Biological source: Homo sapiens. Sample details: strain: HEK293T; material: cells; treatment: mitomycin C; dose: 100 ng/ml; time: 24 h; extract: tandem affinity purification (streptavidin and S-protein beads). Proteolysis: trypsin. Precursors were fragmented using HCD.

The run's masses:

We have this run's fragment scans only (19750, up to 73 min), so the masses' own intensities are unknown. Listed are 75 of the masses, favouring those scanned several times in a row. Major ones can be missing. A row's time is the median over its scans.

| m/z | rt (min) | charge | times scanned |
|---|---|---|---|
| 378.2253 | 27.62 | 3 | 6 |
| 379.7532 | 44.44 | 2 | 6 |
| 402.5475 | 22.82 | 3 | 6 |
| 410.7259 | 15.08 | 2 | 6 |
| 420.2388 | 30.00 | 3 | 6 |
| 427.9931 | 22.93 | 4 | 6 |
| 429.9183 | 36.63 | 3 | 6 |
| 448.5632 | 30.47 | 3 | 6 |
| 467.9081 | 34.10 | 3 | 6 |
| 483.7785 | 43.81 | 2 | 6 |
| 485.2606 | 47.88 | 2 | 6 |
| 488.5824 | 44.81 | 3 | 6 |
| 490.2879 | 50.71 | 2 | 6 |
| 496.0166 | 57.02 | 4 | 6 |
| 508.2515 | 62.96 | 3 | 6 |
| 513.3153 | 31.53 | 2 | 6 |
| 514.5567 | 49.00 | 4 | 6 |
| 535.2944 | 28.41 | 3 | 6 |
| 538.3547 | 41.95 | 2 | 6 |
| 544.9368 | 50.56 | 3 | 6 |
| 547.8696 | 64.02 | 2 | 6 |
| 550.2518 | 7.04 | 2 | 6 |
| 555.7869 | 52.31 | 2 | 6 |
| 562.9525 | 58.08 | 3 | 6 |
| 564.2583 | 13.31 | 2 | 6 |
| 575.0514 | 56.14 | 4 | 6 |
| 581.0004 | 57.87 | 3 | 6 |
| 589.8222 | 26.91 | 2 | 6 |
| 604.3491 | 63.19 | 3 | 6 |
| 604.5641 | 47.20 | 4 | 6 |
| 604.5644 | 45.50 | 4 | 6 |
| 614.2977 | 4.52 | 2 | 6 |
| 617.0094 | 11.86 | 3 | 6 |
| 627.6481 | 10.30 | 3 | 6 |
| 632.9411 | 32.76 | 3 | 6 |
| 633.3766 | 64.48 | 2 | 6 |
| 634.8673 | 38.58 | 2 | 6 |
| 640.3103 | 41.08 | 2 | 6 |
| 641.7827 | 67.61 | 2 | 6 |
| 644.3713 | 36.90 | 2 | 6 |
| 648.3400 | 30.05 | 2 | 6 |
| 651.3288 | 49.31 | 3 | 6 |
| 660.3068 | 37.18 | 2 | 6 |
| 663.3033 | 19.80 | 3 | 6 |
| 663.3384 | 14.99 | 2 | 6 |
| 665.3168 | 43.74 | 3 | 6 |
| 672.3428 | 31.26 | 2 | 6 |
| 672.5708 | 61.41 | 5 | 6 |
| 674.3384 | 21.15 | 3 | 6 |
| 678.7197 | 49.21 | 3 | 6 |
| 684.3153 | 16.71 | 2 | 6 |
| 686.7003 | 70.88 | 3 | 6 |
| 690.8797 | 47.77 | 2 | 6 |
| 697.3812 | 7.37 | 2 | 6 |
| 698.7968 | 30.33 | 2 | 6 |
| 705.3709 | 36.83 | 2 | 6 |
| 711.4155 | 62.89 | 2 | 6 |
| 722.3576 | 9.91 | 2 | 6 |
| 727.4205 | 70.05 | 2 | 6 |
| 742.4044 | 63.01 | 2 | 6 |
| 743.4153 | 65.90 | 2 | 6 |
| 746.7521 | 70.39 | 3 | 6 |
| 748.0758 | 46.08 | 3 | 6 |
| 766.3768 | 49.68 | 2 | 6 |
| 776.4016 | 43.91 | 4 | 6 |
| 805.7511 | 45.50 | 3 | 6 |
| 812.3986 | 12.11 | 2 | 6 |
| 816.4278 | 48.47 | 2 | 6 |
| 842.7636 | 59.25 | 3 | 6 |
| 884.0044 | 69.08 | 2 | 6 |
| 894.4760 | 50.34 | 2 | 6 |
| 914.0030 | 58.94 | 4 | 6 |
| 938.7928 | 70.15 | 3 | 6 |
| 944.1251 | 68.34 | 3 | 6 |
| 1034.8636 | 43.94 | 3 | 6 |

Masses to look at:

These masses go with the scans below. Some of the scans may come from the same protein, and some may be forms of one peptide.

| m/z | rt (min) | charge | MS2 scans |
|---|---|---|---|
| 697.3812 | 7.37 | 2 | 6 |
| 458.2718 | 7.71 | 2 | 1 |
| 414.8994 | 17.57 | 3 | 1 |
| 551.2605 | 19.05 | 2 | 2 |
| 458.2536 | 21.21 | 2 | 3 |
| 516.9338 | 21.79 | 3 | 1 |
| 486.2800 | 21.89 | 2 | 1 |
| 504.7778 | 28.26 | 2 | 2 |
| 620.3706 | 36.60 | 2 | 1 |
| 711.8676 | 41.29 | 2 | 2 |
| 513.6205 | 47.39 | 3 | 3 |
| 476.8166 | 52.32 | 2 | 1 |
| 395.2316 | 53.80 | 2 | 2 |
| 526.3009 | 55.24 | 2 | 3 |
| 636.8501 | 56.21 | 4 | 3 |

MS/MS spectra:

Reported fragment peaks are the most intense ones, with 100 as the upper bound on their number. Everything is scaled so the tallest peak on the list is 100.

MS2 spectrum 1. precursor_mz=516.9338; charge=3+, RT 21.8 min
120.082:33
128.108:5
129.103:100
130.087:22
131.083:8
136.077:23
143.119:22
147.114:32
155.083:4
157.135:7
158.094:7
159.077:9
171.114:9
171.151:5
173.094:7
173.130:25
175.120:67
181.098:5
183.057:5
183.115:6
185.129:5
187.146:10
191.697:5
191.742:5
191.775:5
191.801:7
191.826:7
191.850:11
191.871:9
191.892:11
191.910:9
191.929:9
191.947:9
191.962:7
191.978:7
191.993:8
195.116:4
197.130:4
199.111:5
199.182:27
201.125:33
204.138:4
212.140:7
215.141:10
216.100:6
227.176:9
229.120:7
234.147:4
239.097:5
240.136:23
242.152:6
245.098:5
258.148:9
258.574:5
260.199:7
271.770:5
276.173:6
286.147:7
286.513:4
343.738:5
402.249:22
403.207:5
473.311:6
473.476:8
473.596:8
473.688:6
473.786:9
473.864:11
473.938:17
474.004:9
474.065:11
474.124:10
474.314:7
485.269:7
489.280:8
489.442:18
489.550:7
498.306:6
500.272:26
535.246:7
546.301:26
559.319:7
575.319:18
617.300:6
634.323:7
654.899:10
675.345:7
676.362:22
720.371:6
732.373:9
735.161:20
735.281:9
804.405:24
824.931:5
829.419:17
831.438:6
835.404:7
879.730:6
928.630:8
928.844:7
Ranked matches: {"VTFKDEPGEGSGVAR": "confident"}
From: E3 ubiquitin-protein ligase UBR5 (UBR5, O95071)
Annotation:
y1: 175.120
y4: 402.249
y5: 489.280
y6: 546.301
y7: 675.345
y8: 732.373
y9: 829.419
b2: 201.125
b6: 720.371
y1-17: 158.094
b2-18: 183.115
a2: 173.130
imm F: 120.082

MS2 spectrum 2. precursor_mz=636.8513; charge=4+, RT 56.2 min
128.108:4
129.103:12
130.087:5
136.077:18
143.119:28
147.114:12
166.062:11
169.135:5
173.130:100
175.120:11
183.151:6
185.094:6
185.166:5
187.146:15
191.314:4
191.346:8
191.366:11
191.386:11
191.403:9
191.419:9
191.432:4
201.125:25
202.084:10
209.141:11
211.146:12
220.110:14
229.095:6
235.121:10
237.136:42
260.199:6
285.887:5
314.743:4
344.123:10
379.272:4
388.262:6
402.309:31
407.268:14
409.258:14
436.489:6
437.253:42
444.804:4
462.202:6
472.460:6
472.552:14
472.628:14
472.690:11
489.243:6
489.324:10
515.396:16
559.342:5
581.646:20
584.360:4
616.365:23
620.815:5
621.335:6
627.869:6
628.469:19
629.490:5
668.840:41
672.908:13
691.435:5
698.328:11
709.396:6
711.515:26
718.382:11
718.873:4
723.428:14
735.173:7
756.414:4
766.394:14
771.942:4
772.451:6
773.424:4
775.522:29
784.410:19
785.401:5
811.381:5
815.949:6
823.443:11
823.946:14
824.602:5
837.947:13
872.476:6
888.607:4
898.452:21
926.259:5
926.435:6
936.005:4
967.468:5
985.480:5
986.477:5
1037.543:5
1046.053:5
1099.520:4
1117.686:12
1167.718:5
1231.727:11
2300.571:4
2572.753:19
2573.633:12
Ranked matches: {"SIVHPSYNSNTLNNDIM[Oxidation]LIK[Methyl]LK": "fairly confident"}
From: Serine protease 1 (PRSS1, P00760, Bos taurus), a common contaminant
Annotation:
y1: 147.114
y2: 260.199
y3: 402.309
y4: 515.396
y5: 628.469
y5(2+): 314.743
y6: 775.522
y6(2+): 388.262
y7: 888.607
y7(2+): 444.804
y9: 1117.686
y9(2+): 559.342
y10: 1231.727
y10(2+): 616.365
y11(2+): 672.908
y12(2+): 723.428
b2: 201.125
b4: 437.253
b6: 621.335
b7: 784.410
b8: 898.452
b9: 985.480
b10: 1099.520
y1-18: 129.103
y1-17: 130.087
y6-64: 711.515
y7-64: 824.602
y10-64: 1167.718
y10-64(2+): 584.360
y12-64(2+): 691.435
y13-17(2+): 771.942
y15-17(2+): 872.476
y18-17(2+): 1046.053
b7-18: 766.394
b9-18: 967.468
a2: 173.130
a4: 409.258
a7: 756.414
internal-PS: 185.094
internal-NS: 202.084
internal-VH-28: 209.141
internal-NN: 229.095
internal-HP: 235.121
internal-VH: 237.136
internal-NND: 344.123
internal-PSYN: 462.202
internal-DIM[Oxidation]L: 489.243
imm Y: 136.077
y13-17(2+)+i: 772.451
b9+i: 986.477

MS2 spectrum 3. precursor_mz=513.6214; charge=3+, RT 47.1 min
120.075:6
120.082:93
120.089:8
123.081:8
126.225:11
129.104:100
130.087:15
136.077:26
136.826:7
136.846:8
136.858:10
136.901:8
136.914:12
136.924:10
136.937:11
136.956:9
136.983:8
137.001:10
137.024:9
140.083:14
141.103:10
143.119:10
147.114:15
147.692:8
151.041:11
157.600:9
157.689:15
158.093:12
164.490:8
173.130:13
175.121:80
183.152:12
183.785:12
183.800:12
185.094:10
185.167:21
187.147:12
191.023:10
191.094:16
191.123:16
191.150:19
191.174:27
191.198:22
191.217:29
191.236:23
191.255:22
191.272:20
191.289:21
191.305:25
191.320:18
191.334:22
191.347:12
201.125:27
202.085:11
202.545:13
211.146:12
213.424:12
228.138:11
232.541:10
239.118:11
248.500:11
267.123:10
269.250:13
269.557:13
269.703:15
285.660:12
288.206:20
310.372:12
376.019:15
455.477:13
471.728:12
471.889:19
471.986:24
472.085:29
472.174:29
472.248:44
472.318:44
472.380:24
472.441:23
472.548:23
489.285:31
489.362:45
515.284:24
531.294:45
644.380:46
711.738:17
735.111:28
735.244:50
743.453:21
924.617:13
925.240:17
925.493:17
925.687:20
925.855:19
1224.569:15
Ranked matches: unidentified

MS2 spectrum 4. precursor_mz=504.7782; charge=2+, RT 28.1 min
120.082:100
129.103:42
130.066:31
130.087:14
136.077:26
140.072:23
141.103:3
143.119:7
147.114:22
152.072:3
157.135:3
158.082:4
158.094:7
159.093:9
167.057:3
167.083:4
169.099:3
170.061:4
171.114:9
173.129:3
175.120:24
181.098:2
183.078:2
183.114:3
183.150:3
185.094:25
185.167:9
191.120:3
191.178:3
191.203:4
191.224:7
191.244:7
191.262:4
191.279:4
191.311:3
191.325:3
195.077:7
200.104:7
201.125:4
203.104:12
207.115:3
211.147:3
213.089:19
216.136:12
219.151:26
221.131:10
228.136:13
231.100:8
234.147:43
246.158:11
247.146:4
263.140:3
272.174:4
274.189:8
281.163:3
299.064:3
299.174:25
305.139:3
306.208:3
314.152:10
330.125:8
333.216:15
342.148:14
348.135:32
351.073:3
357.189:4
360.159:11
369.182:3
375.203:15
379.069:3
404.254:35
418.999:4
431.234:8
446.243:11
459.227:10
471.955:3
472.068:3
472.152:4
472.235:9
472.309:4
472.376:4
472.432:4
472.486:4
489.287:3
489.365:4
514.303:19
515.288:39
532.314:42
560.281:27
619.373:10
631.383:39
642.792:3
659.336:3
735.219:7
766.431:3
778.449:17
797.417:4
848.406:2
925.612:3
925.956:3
Ranked matches: {"ETFVQAVSK": "confident"}
From: Condensin-2 complex subunit G2 (NCAPG2, Q86XI2)
Annotation:
y1: 147.114
y2: 234.147
y3: 333.216
y4: 404.254
y5: 532.314
y6: 631.383
y7: 778.449
b2: 231.100
y1-18: 129.103
y1-17: 130.087
y2-18: 216.136
y5-18: 514.303
y5-17: 515.288
b2-18: 213.089
b3-18: 360.159
b4-18: 459.227
a2: 203.104
internal-AV-28: 143.119
internal-AV: 171.114
internal-QA: 200.104
internal-FV-28: 219.151
internal-VQ: 228.136
internal-FV: 247.146
internal-VQA: 299.174
internal-FVQ: 375.203
internal-FVQA: 446.243
imm F: 120.082

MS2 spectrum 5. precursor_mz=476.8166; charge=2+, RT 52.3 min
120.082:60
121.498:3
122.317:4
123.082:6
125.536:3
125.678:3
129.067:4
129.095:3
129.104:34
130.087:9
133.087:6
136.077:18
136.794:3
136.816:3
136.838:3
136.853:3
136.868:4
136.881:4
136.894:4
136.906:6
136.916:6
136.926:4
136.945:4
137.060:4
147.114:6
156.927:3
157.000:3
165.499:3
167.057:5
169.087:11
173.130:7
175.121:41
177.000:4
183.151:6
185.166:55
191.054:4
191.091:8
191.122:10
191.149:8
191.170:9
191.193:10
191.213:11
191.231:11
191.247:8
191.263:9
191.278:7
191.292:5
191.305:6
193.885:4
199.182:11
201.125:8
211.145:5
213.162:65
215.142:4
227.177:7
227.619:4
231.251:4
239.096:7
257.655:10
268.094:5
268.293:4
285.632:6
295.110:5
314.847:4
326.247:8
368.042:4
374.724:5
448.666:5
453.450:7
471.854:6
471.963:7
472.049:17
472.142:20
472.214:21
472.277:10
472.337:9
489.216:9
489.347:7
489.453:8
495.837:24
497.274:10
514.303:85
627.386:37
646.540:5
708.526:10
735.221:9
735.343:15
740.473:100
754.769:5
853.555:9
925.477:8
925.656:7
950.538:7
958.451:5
Ranked matches: {"VLLLPLER": "leaning"}
From: E3 ubiquitin-protein ligase UBR5 (UBR5, O95071), if the peptide is right
Annotation:
y1: 175.121
y4: 514.303
y4(2+): 257.655
y5: 627.386
y6: 740.473
y7: 853.555
b2: 213.162
b3: 326.247
y4-17: 497.274
a2: 185.166

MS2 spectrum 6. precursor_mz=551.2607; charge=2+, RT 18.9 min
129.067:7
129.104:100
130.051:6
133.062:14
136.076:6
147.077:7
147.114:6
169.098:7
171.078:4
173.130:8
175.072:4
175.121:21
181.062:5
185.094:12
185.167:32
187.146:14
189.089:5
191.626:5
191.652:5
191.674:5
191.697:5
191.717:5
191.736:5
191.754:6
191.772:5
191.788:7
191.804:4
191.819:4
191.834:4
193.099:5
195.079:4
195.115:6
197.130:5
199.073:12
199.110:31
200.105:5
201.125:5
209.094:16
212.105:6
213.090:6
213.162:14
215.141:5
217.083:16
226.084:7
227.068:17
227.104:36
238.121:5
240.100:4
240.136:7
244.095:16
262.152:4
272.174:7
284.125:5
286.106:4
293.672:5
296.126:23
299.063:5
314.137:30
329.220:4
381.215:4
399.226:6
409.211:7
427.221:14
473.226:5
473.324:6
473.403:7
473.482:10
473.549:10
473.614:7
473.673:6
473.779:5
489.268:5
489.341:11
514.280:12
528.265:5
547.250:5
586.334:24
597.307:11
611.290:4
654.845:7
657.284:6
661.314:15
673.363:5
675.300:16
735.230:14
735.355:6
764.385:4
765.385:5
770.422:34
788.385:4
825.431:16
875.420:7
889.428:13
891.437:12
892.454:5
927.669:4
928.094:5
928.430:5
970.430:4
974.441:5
Ranked matches: no reliable match

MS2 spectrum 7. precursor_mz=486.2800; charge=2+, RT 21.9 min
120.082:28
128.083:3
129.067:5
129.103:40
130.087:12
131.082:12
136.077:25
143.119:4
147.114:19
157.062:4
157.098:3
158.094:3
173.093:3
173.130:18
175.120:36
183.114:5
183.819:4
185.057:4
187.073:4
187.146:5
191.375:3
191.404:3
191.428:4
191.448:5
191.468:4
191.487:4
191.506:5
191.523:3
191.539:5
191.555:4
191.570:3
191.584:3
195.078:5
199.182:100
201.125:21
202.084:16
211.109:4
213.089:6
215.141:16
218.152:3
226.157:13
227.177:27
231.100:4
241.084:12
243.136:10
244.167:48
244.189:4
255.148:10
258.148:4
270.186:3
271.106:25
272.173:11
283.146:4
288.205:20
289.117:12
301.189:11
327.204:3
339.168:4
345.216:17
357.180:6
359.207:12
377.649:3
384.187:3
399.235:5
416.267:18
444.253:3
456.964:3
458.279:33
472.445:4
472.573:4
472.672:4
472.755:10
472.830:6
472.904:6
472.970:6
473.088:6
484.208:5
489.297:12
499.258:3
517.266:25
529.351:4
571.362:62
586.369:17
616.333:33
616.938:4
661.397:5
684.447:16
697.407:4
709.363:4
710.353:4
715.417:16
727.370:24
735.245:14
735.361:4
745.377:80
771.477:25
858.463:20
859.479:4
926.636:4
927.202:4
Ranked matches: {"IIEVGDTPK": "confident"}
From: Protein transport protein Sec61 subunit alpha isoform 1 (SEC61A1, P61619) (or a close relative)
Annotation:
y1: 147.114
y2: 244.167
y3: 345.216
y5: 517.266
y6: 616.333
y7: 745.377
y8: 858.463
b2: 227.177
y1-18: 129.103
y1-17: 130.087
y2-18: 226.157
y3-18: 327.204
y5-18: 499.258
y7-18: 727.370
a2: 199.182
Likely co-fragmented peptide: SNSIIVSPR (2+), giving y1 175.120, b2 202.084, y2 272.173, b3 289.117, y3 359.207, y4 458.279, y5 571.362, y6 684.447, y7 771.477

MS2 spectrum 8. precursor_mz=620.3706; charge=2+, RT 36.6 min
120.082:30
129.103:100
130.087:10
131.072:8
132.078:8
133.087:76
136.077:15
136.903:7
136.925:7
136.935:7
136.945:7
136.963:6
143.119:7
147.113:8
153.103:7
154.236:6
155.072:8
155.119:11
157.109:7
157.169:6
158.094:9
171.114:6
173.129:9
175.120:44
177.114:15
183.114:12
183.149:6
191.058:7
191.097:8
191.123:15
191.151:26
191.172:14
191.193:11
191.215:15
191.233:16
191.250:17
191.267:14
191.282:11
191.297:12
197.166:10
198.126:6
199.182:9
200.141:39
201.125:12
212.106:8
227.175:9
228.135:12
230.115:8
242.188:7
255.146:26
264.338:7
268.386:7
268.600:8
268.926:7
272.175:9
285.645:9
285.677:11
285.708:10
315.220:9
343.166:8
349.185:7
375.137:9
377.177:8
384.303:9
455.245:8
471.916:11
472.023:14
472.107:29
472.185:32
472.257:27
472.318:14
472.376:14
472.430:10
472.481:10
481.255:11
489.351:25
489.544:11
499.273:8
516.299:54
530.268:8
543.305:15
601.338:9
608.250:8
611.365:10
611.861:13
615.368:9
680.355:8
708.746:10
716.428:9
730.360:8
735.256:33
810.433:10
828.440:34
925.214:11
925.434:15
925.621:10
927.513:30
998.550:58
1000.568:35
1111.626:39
Ranked matches: no confident match

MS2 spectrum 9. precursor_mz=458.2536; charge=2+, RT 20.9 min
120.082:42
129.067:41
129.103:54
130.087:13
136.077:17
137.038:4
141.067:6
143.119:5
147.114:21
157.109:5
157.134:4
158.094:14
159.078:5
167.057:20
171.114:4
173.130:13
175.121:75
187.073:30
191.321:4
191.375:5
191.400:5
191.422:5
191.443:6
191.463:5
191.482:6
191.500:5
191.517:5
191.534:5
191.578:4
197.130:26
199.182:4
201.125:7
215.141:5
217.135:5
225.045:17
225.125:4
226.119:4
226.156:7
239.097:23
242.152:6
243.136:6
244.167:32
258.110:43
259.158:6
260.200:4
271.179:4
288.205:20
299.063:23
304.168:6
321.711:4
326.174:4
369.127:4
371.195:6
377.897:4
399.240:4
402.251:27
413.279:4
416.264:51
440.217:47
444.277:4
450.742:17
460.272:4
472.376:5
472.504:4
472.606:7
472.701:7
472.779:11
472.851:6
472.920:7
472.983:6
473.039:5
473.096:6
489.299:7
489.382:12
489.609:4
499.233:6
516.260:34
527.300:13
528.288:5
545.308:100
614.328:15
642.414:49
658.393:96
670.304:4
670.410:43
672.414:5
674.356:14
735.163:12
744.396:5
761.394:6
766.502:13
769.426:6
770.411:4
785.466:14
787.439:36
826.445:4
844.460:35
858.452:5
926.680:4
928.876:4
Ranked matches: {"QLEEQLR": "fairly confident"}
Annotation:
y1: 175.121
y2: 288.205
y3: 416.264
y4: 545.308
y5: 674.356
y6: 787.439
b2: 242.152
b3: 371.195
y1-18: 157.109
y1-17: 158.094
y2-17: 271.179
y3-17: 399.240
y4-18: 527.300
y6-18: 769.426
y6-17: 770.411
b2-17: 225.125

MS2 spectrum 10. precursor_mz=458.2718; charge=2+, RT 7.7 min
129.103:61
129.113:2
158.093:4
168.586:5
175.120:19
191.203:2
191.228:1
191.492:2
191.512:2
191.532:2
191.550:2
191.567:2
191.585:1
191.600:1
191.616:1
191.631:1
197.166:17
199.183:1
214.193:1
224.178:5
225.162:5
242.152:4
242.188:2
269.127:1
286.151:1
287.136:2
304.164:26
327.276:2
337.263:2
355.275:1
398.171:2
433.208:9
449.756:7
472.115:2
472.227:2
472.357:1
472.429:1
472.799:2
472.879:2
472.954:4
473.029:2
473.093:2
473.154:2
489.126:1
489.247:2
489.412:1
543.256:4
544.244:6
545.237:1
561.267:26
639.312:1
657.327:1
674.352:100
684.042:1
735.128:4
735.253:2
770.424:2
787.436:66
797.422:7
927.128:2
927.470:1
Ranked matches: {"KLLQEER": "fairly confident"}
Annotation:
y1: 175.120
y2: 304.164
y3: 433.208
y4: 561.267
y5: 674.352
y6: 787.436
b2: 242.188
b3: 355.275
y1-17: 158.093
y2-18: 286.151
y2-17: 287.136
y4-18: 543.256
y4-17: 544.244
y5-17: 657.327
b2-18: 224.178
b2-17: 225.162
b3-18: 337.263
a2: 214.193
a3: 327.276
prec-17(2+): 449.756
internal-LQ: 242.152
imm R: 129.113

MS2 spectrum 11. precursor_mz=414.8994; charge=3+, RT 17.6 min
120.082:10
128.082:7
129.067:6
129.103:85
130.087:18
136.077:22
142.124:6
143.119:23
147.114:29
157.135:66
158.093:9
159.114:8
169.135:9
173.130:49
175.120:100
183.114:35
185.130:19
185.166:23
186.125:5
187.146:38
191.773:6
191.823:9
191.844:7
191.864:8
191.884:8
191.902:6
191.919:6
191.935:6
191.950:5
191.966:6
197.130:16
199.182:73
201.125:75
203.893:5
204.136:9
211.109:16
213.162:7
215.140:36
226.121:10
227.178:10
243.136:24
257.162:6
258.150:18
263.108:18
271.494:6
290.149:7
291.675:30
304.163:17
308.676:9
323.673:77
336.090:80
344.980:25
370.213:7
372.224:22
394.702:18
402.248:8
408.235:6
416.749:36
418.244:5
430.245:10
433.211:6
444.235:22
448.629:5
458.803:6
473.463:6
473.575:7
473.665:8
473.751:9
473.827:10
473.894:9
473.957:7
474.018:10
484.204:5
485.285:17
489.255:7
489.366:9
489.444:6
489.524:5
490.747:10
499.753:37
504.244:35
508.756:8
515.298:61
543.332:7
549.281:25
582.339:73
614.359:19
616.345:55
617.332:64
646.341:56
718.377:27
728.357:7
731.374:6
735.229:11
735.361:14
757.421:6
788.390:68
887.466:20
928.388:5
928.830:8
Relative to scan 7, the neutral mass is about 271.13 Da heavier. Shared peaks include that scan's b2. Moved by the same mass: that scan's y1 to 418.244 (y3 here), y2 to 515.298 (y4 here), y3 to 616.345 (y5 here), y5 to 788.390 (y7 here), y6 to 887.466 (y8 here).
Ranked matches: {"IIEVGDTPKDR": "confident"}
From: Protein transport protein Sec61 subunit alpha isoform 1 (SEC61A1, P61619) (or a close relative)
Annotation:
y1: 175.120
y2: 290.149
y3: 418.244
y4: 515.298
y4(2+): 258.150
y5: 616.345
y5(2+): 308.676
y6: 731.374
y7: 788.390
y7(2+): 394.702
y8: 887.466
y8(2+): 444.235
y9(2+): 508.756
b2: 227.178
y1-17: 158.093
y9-18(2+): 499.753
a2: 199.182

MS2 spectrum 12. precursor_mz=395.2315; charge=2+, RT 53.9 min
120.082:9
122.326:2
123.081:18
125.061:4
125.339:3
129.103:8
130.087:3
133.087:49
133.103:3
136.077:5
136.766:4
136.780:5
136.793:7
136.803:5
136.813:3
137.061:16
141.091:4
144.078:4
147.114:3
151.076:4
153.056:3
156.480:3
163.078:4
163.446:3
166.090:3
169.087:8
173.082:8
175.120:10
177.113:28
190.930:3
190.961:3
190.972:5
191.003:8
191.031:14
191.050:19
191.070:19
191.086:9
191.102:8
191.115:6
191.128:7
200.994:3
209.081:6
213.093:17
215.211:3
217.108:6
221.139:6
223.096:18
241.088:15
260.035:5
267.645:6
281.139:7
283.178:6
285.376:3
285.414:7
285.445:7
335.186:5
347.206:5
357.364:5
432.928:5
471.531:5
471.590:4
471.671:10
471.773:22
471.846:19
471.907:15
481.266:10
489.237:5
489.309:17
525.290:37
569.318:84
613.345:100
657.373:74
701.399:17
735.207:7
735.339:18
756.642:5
Ranked matches: not identified

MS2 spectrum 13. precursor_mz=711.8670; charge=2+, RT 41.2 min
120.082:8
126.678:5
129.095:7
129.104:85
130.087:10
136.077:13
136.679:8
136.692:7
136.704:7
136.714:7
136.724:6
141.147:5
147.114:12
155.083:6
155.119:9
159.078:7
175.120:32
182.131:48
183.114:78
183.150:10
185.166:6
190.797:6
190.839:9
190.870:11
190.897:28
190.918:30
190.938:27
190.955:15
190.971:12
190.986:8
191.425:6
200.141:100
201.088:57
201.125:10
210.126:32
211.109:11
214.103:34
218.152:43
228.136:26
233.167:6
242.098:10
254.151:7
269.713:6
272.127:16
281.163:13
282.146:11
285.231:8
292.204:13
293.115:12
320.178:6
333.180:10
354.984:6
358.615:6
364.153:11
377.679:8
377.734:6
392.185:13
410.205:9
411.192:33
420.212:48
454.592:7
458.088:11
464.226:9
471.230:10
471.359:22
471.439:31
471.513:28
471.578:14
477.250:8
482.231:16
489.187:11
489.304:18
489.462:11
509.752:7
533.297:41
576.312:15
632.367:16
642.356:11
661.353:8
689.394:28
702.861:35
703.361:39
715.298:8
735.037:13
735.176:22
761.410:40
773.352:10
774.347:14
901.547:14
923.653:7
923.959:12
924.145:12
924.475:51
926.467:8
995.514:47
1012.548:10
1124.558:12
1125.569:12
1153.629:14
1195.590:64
Ranked matches: {"QVAEAYEVLSDAK": "confident"}
From: DnaJ homolog subfamily B member 6 (DNAJB6, O75190) (or a close relative)
Annotation:
y1: 147.114
y2: 218.152
y3: 333.180
y4: 420.212
y5: 533.297
y6: 632.367
y7: 761.410
y8: 924.475
y9: 995.514
y10: 1124.558
y11: 1195.590
b2: 228.136
y1-18: 129.104
y1-17: 130.087
y2-17: 201.125
b2-18: 210.126
b2-17: 211.109
b3-18: 281.163
b3-17: 282.146
b4-18: 410.205
b4-17: 411.192
b5-17: 482.231
b7-18: 773.352
a2: 200.141
prec-18(2+): 702.861
internal-AEA: 272.127
internal-EAY: 364.153
internal-YEV: 392.185
imm Y: 136.077
prec-18(2+)+i: 703.361
y10+i: 1125.569

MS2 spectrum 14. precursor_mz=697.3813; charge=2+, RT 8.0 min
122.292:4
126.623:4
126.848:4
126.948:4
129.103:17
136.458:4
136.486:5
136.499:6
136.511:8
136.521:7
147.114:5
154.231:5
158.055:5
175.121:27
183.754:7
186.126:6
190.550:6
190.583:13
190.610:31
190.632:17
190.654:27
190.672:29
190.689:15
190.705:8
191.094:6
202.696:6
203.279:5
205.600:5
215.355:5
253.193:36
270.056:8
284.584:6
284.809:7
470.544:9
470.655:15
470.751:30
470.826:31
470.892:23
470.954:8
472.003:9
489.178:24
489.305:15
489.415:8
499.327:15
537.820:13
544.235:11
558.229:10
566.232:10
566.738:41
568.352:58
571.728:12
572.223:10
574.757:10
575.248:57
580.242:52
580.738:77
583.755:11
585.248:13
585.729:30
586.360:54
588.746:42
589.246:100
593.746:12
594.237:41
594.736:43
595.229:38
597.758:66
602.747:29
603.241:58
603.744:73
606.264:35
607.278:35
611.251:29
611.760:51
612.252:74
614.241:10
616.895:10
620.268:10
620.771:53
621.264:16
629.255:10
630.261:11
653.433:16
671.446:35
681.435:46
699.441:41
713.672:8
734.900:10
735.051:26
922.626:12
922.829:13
Ranked matches: unassigned

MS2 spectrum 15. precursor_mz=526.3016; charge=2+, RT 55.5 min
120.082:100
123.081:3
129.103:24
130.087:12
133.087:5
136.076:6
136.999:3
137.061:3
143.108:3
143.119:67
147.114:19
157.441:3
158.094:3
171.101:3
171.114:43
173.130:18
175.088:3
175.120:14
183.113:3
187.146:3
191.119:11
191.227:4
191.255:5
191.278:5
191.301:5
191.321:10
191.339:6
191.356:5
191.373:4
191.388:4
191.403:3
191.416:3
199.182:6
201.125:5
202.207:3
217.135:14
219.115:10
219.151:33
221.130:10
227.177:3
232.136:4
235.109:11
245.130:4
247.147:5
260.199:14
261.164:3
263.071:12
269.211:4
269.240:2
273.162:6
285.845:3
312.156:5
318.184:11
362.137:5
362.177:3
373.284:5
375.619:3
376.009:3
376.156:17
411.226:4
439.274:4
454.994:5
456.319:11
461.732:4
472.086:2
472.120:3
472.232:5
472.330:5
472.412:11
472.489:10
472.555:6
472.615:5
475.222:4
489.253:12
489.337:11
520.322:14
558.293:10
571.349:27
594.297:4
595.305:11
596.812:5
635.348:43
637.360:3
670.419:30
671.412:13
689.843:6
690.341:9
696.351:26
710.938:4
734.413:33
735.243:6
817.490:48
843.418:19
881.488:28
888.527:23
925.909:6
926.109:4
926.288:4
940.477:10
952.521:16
Ranked matches: {"VAFVDM[Oxidation]LLK": "confident"}
From: Condensin-2 complex subunit G2 (NCAPG2, Q86XI2)
Annotation:
y1: 147.114
y2: 260.199
y3: 373.284
y4: 520.322
y5: 635.348
y6: 734.413
y7: 881.488
y8: 952.521
b2: 171.114
b3: 318.184
y1-18: 129.103
y1-17: 130.087
y4-64: 456.319
y5-64: 571.349
y6-64: 670.419
y7-64: 817.490
y8-64: 888.527
a2: 143.119
internal-FVD: 362.177
internal-DM[Oxidation]L: 376.156
internal-VDM[Oxidation]L: 475.222
imm F: 120.082

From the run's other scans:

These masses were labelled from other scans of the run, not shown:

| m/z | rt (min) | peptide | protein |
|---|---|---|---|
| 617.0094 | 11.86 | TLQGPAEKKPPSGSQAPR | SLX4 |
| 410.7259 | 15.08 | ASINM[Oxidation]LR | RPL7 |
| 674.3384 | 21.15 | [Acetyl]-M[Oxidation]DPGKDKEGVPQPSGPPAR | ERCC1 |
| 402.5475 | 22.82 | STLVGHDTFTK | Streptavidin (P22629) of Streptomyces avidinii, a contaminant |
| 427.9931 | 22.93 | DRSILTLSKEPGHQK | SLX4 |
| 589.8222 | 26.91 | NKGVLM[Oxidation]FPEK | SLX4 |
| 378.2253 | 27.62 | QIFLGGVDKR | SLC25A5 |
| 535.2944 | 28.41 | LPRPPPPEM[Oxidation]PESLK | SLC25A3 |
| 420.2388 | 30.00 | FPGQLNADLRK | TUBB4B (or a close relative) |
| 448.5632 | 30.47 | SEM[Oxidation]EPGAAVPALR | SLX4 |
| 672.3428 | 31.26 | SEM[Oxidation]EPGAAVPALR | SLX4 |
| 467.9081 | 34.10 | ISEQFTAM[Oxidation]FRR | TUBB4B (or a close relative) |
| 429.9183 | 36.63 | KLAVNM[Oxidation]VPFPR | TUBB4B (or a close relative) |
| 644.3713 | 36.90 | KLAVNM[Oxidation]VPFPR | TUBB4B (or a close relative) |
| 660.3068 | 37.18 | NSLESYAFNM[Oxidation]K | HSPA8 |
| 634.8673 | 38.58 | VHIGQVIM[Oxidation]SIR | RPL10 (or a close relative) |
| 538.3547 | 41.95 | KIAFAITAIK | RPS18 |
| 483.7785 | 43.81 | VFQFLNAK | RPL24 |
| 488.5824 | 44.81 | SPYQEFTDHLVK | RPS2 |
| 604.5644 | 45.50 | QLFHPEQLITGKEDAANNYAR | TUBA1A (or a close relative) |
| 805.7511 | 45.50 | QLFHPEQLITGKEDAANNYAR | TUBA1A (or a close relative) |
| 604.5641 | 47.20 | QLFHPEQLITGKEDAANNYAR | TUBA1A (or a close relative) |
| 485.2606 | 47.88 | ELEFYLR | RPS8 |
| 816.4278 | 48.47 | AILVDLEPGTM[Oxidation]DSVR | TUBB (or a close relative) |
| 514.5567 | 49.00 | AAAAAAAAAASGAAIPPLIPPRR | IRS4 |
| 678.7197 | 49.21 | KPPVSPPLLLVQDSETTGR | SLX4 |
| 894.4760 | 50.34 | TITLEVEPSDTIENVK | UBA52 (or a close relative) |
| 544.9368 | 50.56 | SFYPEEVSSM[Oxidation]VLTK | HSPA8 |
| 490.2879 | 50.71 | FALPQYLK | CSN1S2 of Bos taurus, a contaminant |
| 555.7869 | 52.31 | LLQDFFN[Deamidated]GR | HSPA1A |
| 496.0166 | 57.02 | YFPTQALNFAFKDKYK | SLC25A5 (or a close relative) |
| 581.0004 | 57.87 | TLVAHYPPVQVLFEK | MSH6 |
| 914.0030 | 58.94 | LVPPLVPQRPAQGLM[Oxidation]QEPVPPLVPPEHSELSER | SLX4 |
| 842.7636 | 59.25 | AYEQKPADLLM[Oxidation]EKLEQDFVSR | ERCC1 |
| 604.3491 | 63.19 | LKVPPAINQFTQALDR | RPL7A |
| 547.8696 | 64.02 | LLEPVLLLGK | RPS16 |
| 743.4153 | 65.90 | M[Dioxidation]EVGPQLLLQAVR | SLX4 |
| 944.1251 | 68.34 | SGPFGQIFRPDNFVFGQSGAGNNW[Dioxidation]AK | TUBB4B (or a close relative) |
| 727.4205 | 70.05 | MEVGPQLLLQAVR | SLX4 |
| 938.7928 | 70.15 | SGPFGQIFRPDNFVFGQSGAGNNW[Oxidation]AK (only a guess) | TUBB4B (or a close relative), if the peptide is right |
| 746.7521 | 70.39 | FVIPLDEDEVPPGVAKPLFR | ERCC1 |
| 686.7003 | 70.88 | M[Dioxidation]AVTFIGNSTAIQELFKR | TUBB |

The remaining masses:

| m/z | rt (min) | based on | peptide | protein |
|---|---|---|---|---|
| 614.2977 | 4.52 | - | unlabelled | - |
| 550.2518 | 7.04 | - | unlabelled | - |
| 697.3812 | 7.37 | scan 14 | unlabelled | - |
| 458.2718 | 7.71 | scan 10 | KLLQEER | - |
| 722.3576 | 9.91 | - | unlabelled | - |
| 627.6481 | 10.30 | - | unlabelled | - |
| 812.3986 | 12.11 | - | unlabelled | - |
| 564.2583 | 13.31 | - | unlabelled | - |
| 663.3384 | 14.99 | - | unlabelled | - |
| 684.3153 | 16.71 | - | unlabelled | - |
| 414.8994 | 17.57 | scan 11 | IIEVGDTPKDR | SEC61A1 (or a close relative) |
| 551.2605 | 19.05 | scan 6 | unlabelled | - |
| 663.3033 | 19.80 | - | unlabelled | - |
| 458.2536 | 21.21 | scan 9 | QLEEQLR | - |
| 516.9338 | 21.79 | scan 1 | VTFKDEPGEGSGVAR | UBR5 |
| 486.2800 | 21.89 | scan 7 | IIEVGDTPK | SEC61A1 (or a close relative) |
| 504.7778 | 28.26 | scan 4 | ETFVQAVSK | NCAPG2 |
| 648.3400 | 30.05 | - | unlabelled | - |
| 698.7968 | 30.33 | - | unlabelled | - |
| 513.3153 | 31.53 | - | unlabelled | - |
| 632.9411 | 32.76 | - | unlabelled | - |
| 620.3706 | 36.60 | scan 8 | unlabelled | - |
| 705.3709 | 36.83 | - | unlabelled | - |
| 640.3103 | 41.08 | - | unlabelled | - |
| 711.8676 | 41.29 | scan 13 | QVAEAYEVLSDAK | DNAJB6 (or a close relative) |
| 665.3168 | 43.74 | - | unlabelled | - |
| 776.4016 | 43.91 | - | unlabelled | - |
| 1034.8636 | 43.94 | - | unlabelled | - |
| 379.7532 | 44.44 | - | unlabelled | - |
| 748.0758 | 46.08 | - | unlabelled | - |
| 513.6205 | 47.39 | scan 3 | unlabelled | - |
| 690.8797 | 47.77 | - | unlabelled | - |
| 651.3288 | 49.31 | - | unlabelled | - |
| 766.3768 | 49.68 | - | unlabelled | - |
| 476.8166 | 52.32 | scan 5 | VLLLPLER (uncertain) | UBR5, if the peptide is right |
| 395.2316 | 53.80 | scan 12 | unlabelled | - |
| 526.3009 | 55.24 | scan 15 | VAFVDM[Oxidation]LLK | NCAPG2 |
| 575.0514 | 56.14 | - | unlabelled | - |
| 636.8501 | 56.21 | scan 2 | SIVHPSYNSNTLNNDIM[Oxidation]LIK[Methyl]LK | PRSS1 of Bos taurus, a contaminant |
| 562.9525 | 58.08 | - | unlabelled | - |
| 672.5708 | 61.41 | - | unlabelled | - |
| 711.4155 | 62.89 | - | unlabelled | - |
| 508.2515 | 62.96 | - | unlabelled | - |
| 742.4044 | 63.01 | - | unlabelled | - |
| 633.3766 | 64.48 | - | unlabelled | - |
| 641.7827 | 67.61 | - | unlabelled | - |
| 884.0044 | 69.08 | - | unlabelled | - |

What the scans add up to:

- Scans 4 and 15: 2 peptides of Condensin-2 complex subunit G2 (NCAPG2, Q86XI2). These scans cover residues 5-13 and 477-485 of its 1143 residues.
- Scans 7 and 11: 2 peptides of Protein transport protein Sec61 subunit alpha isoform 1 (SEC61A1, P61619). These scans cover residues 99-109 of its 476 residues. Each could also come from a close relative.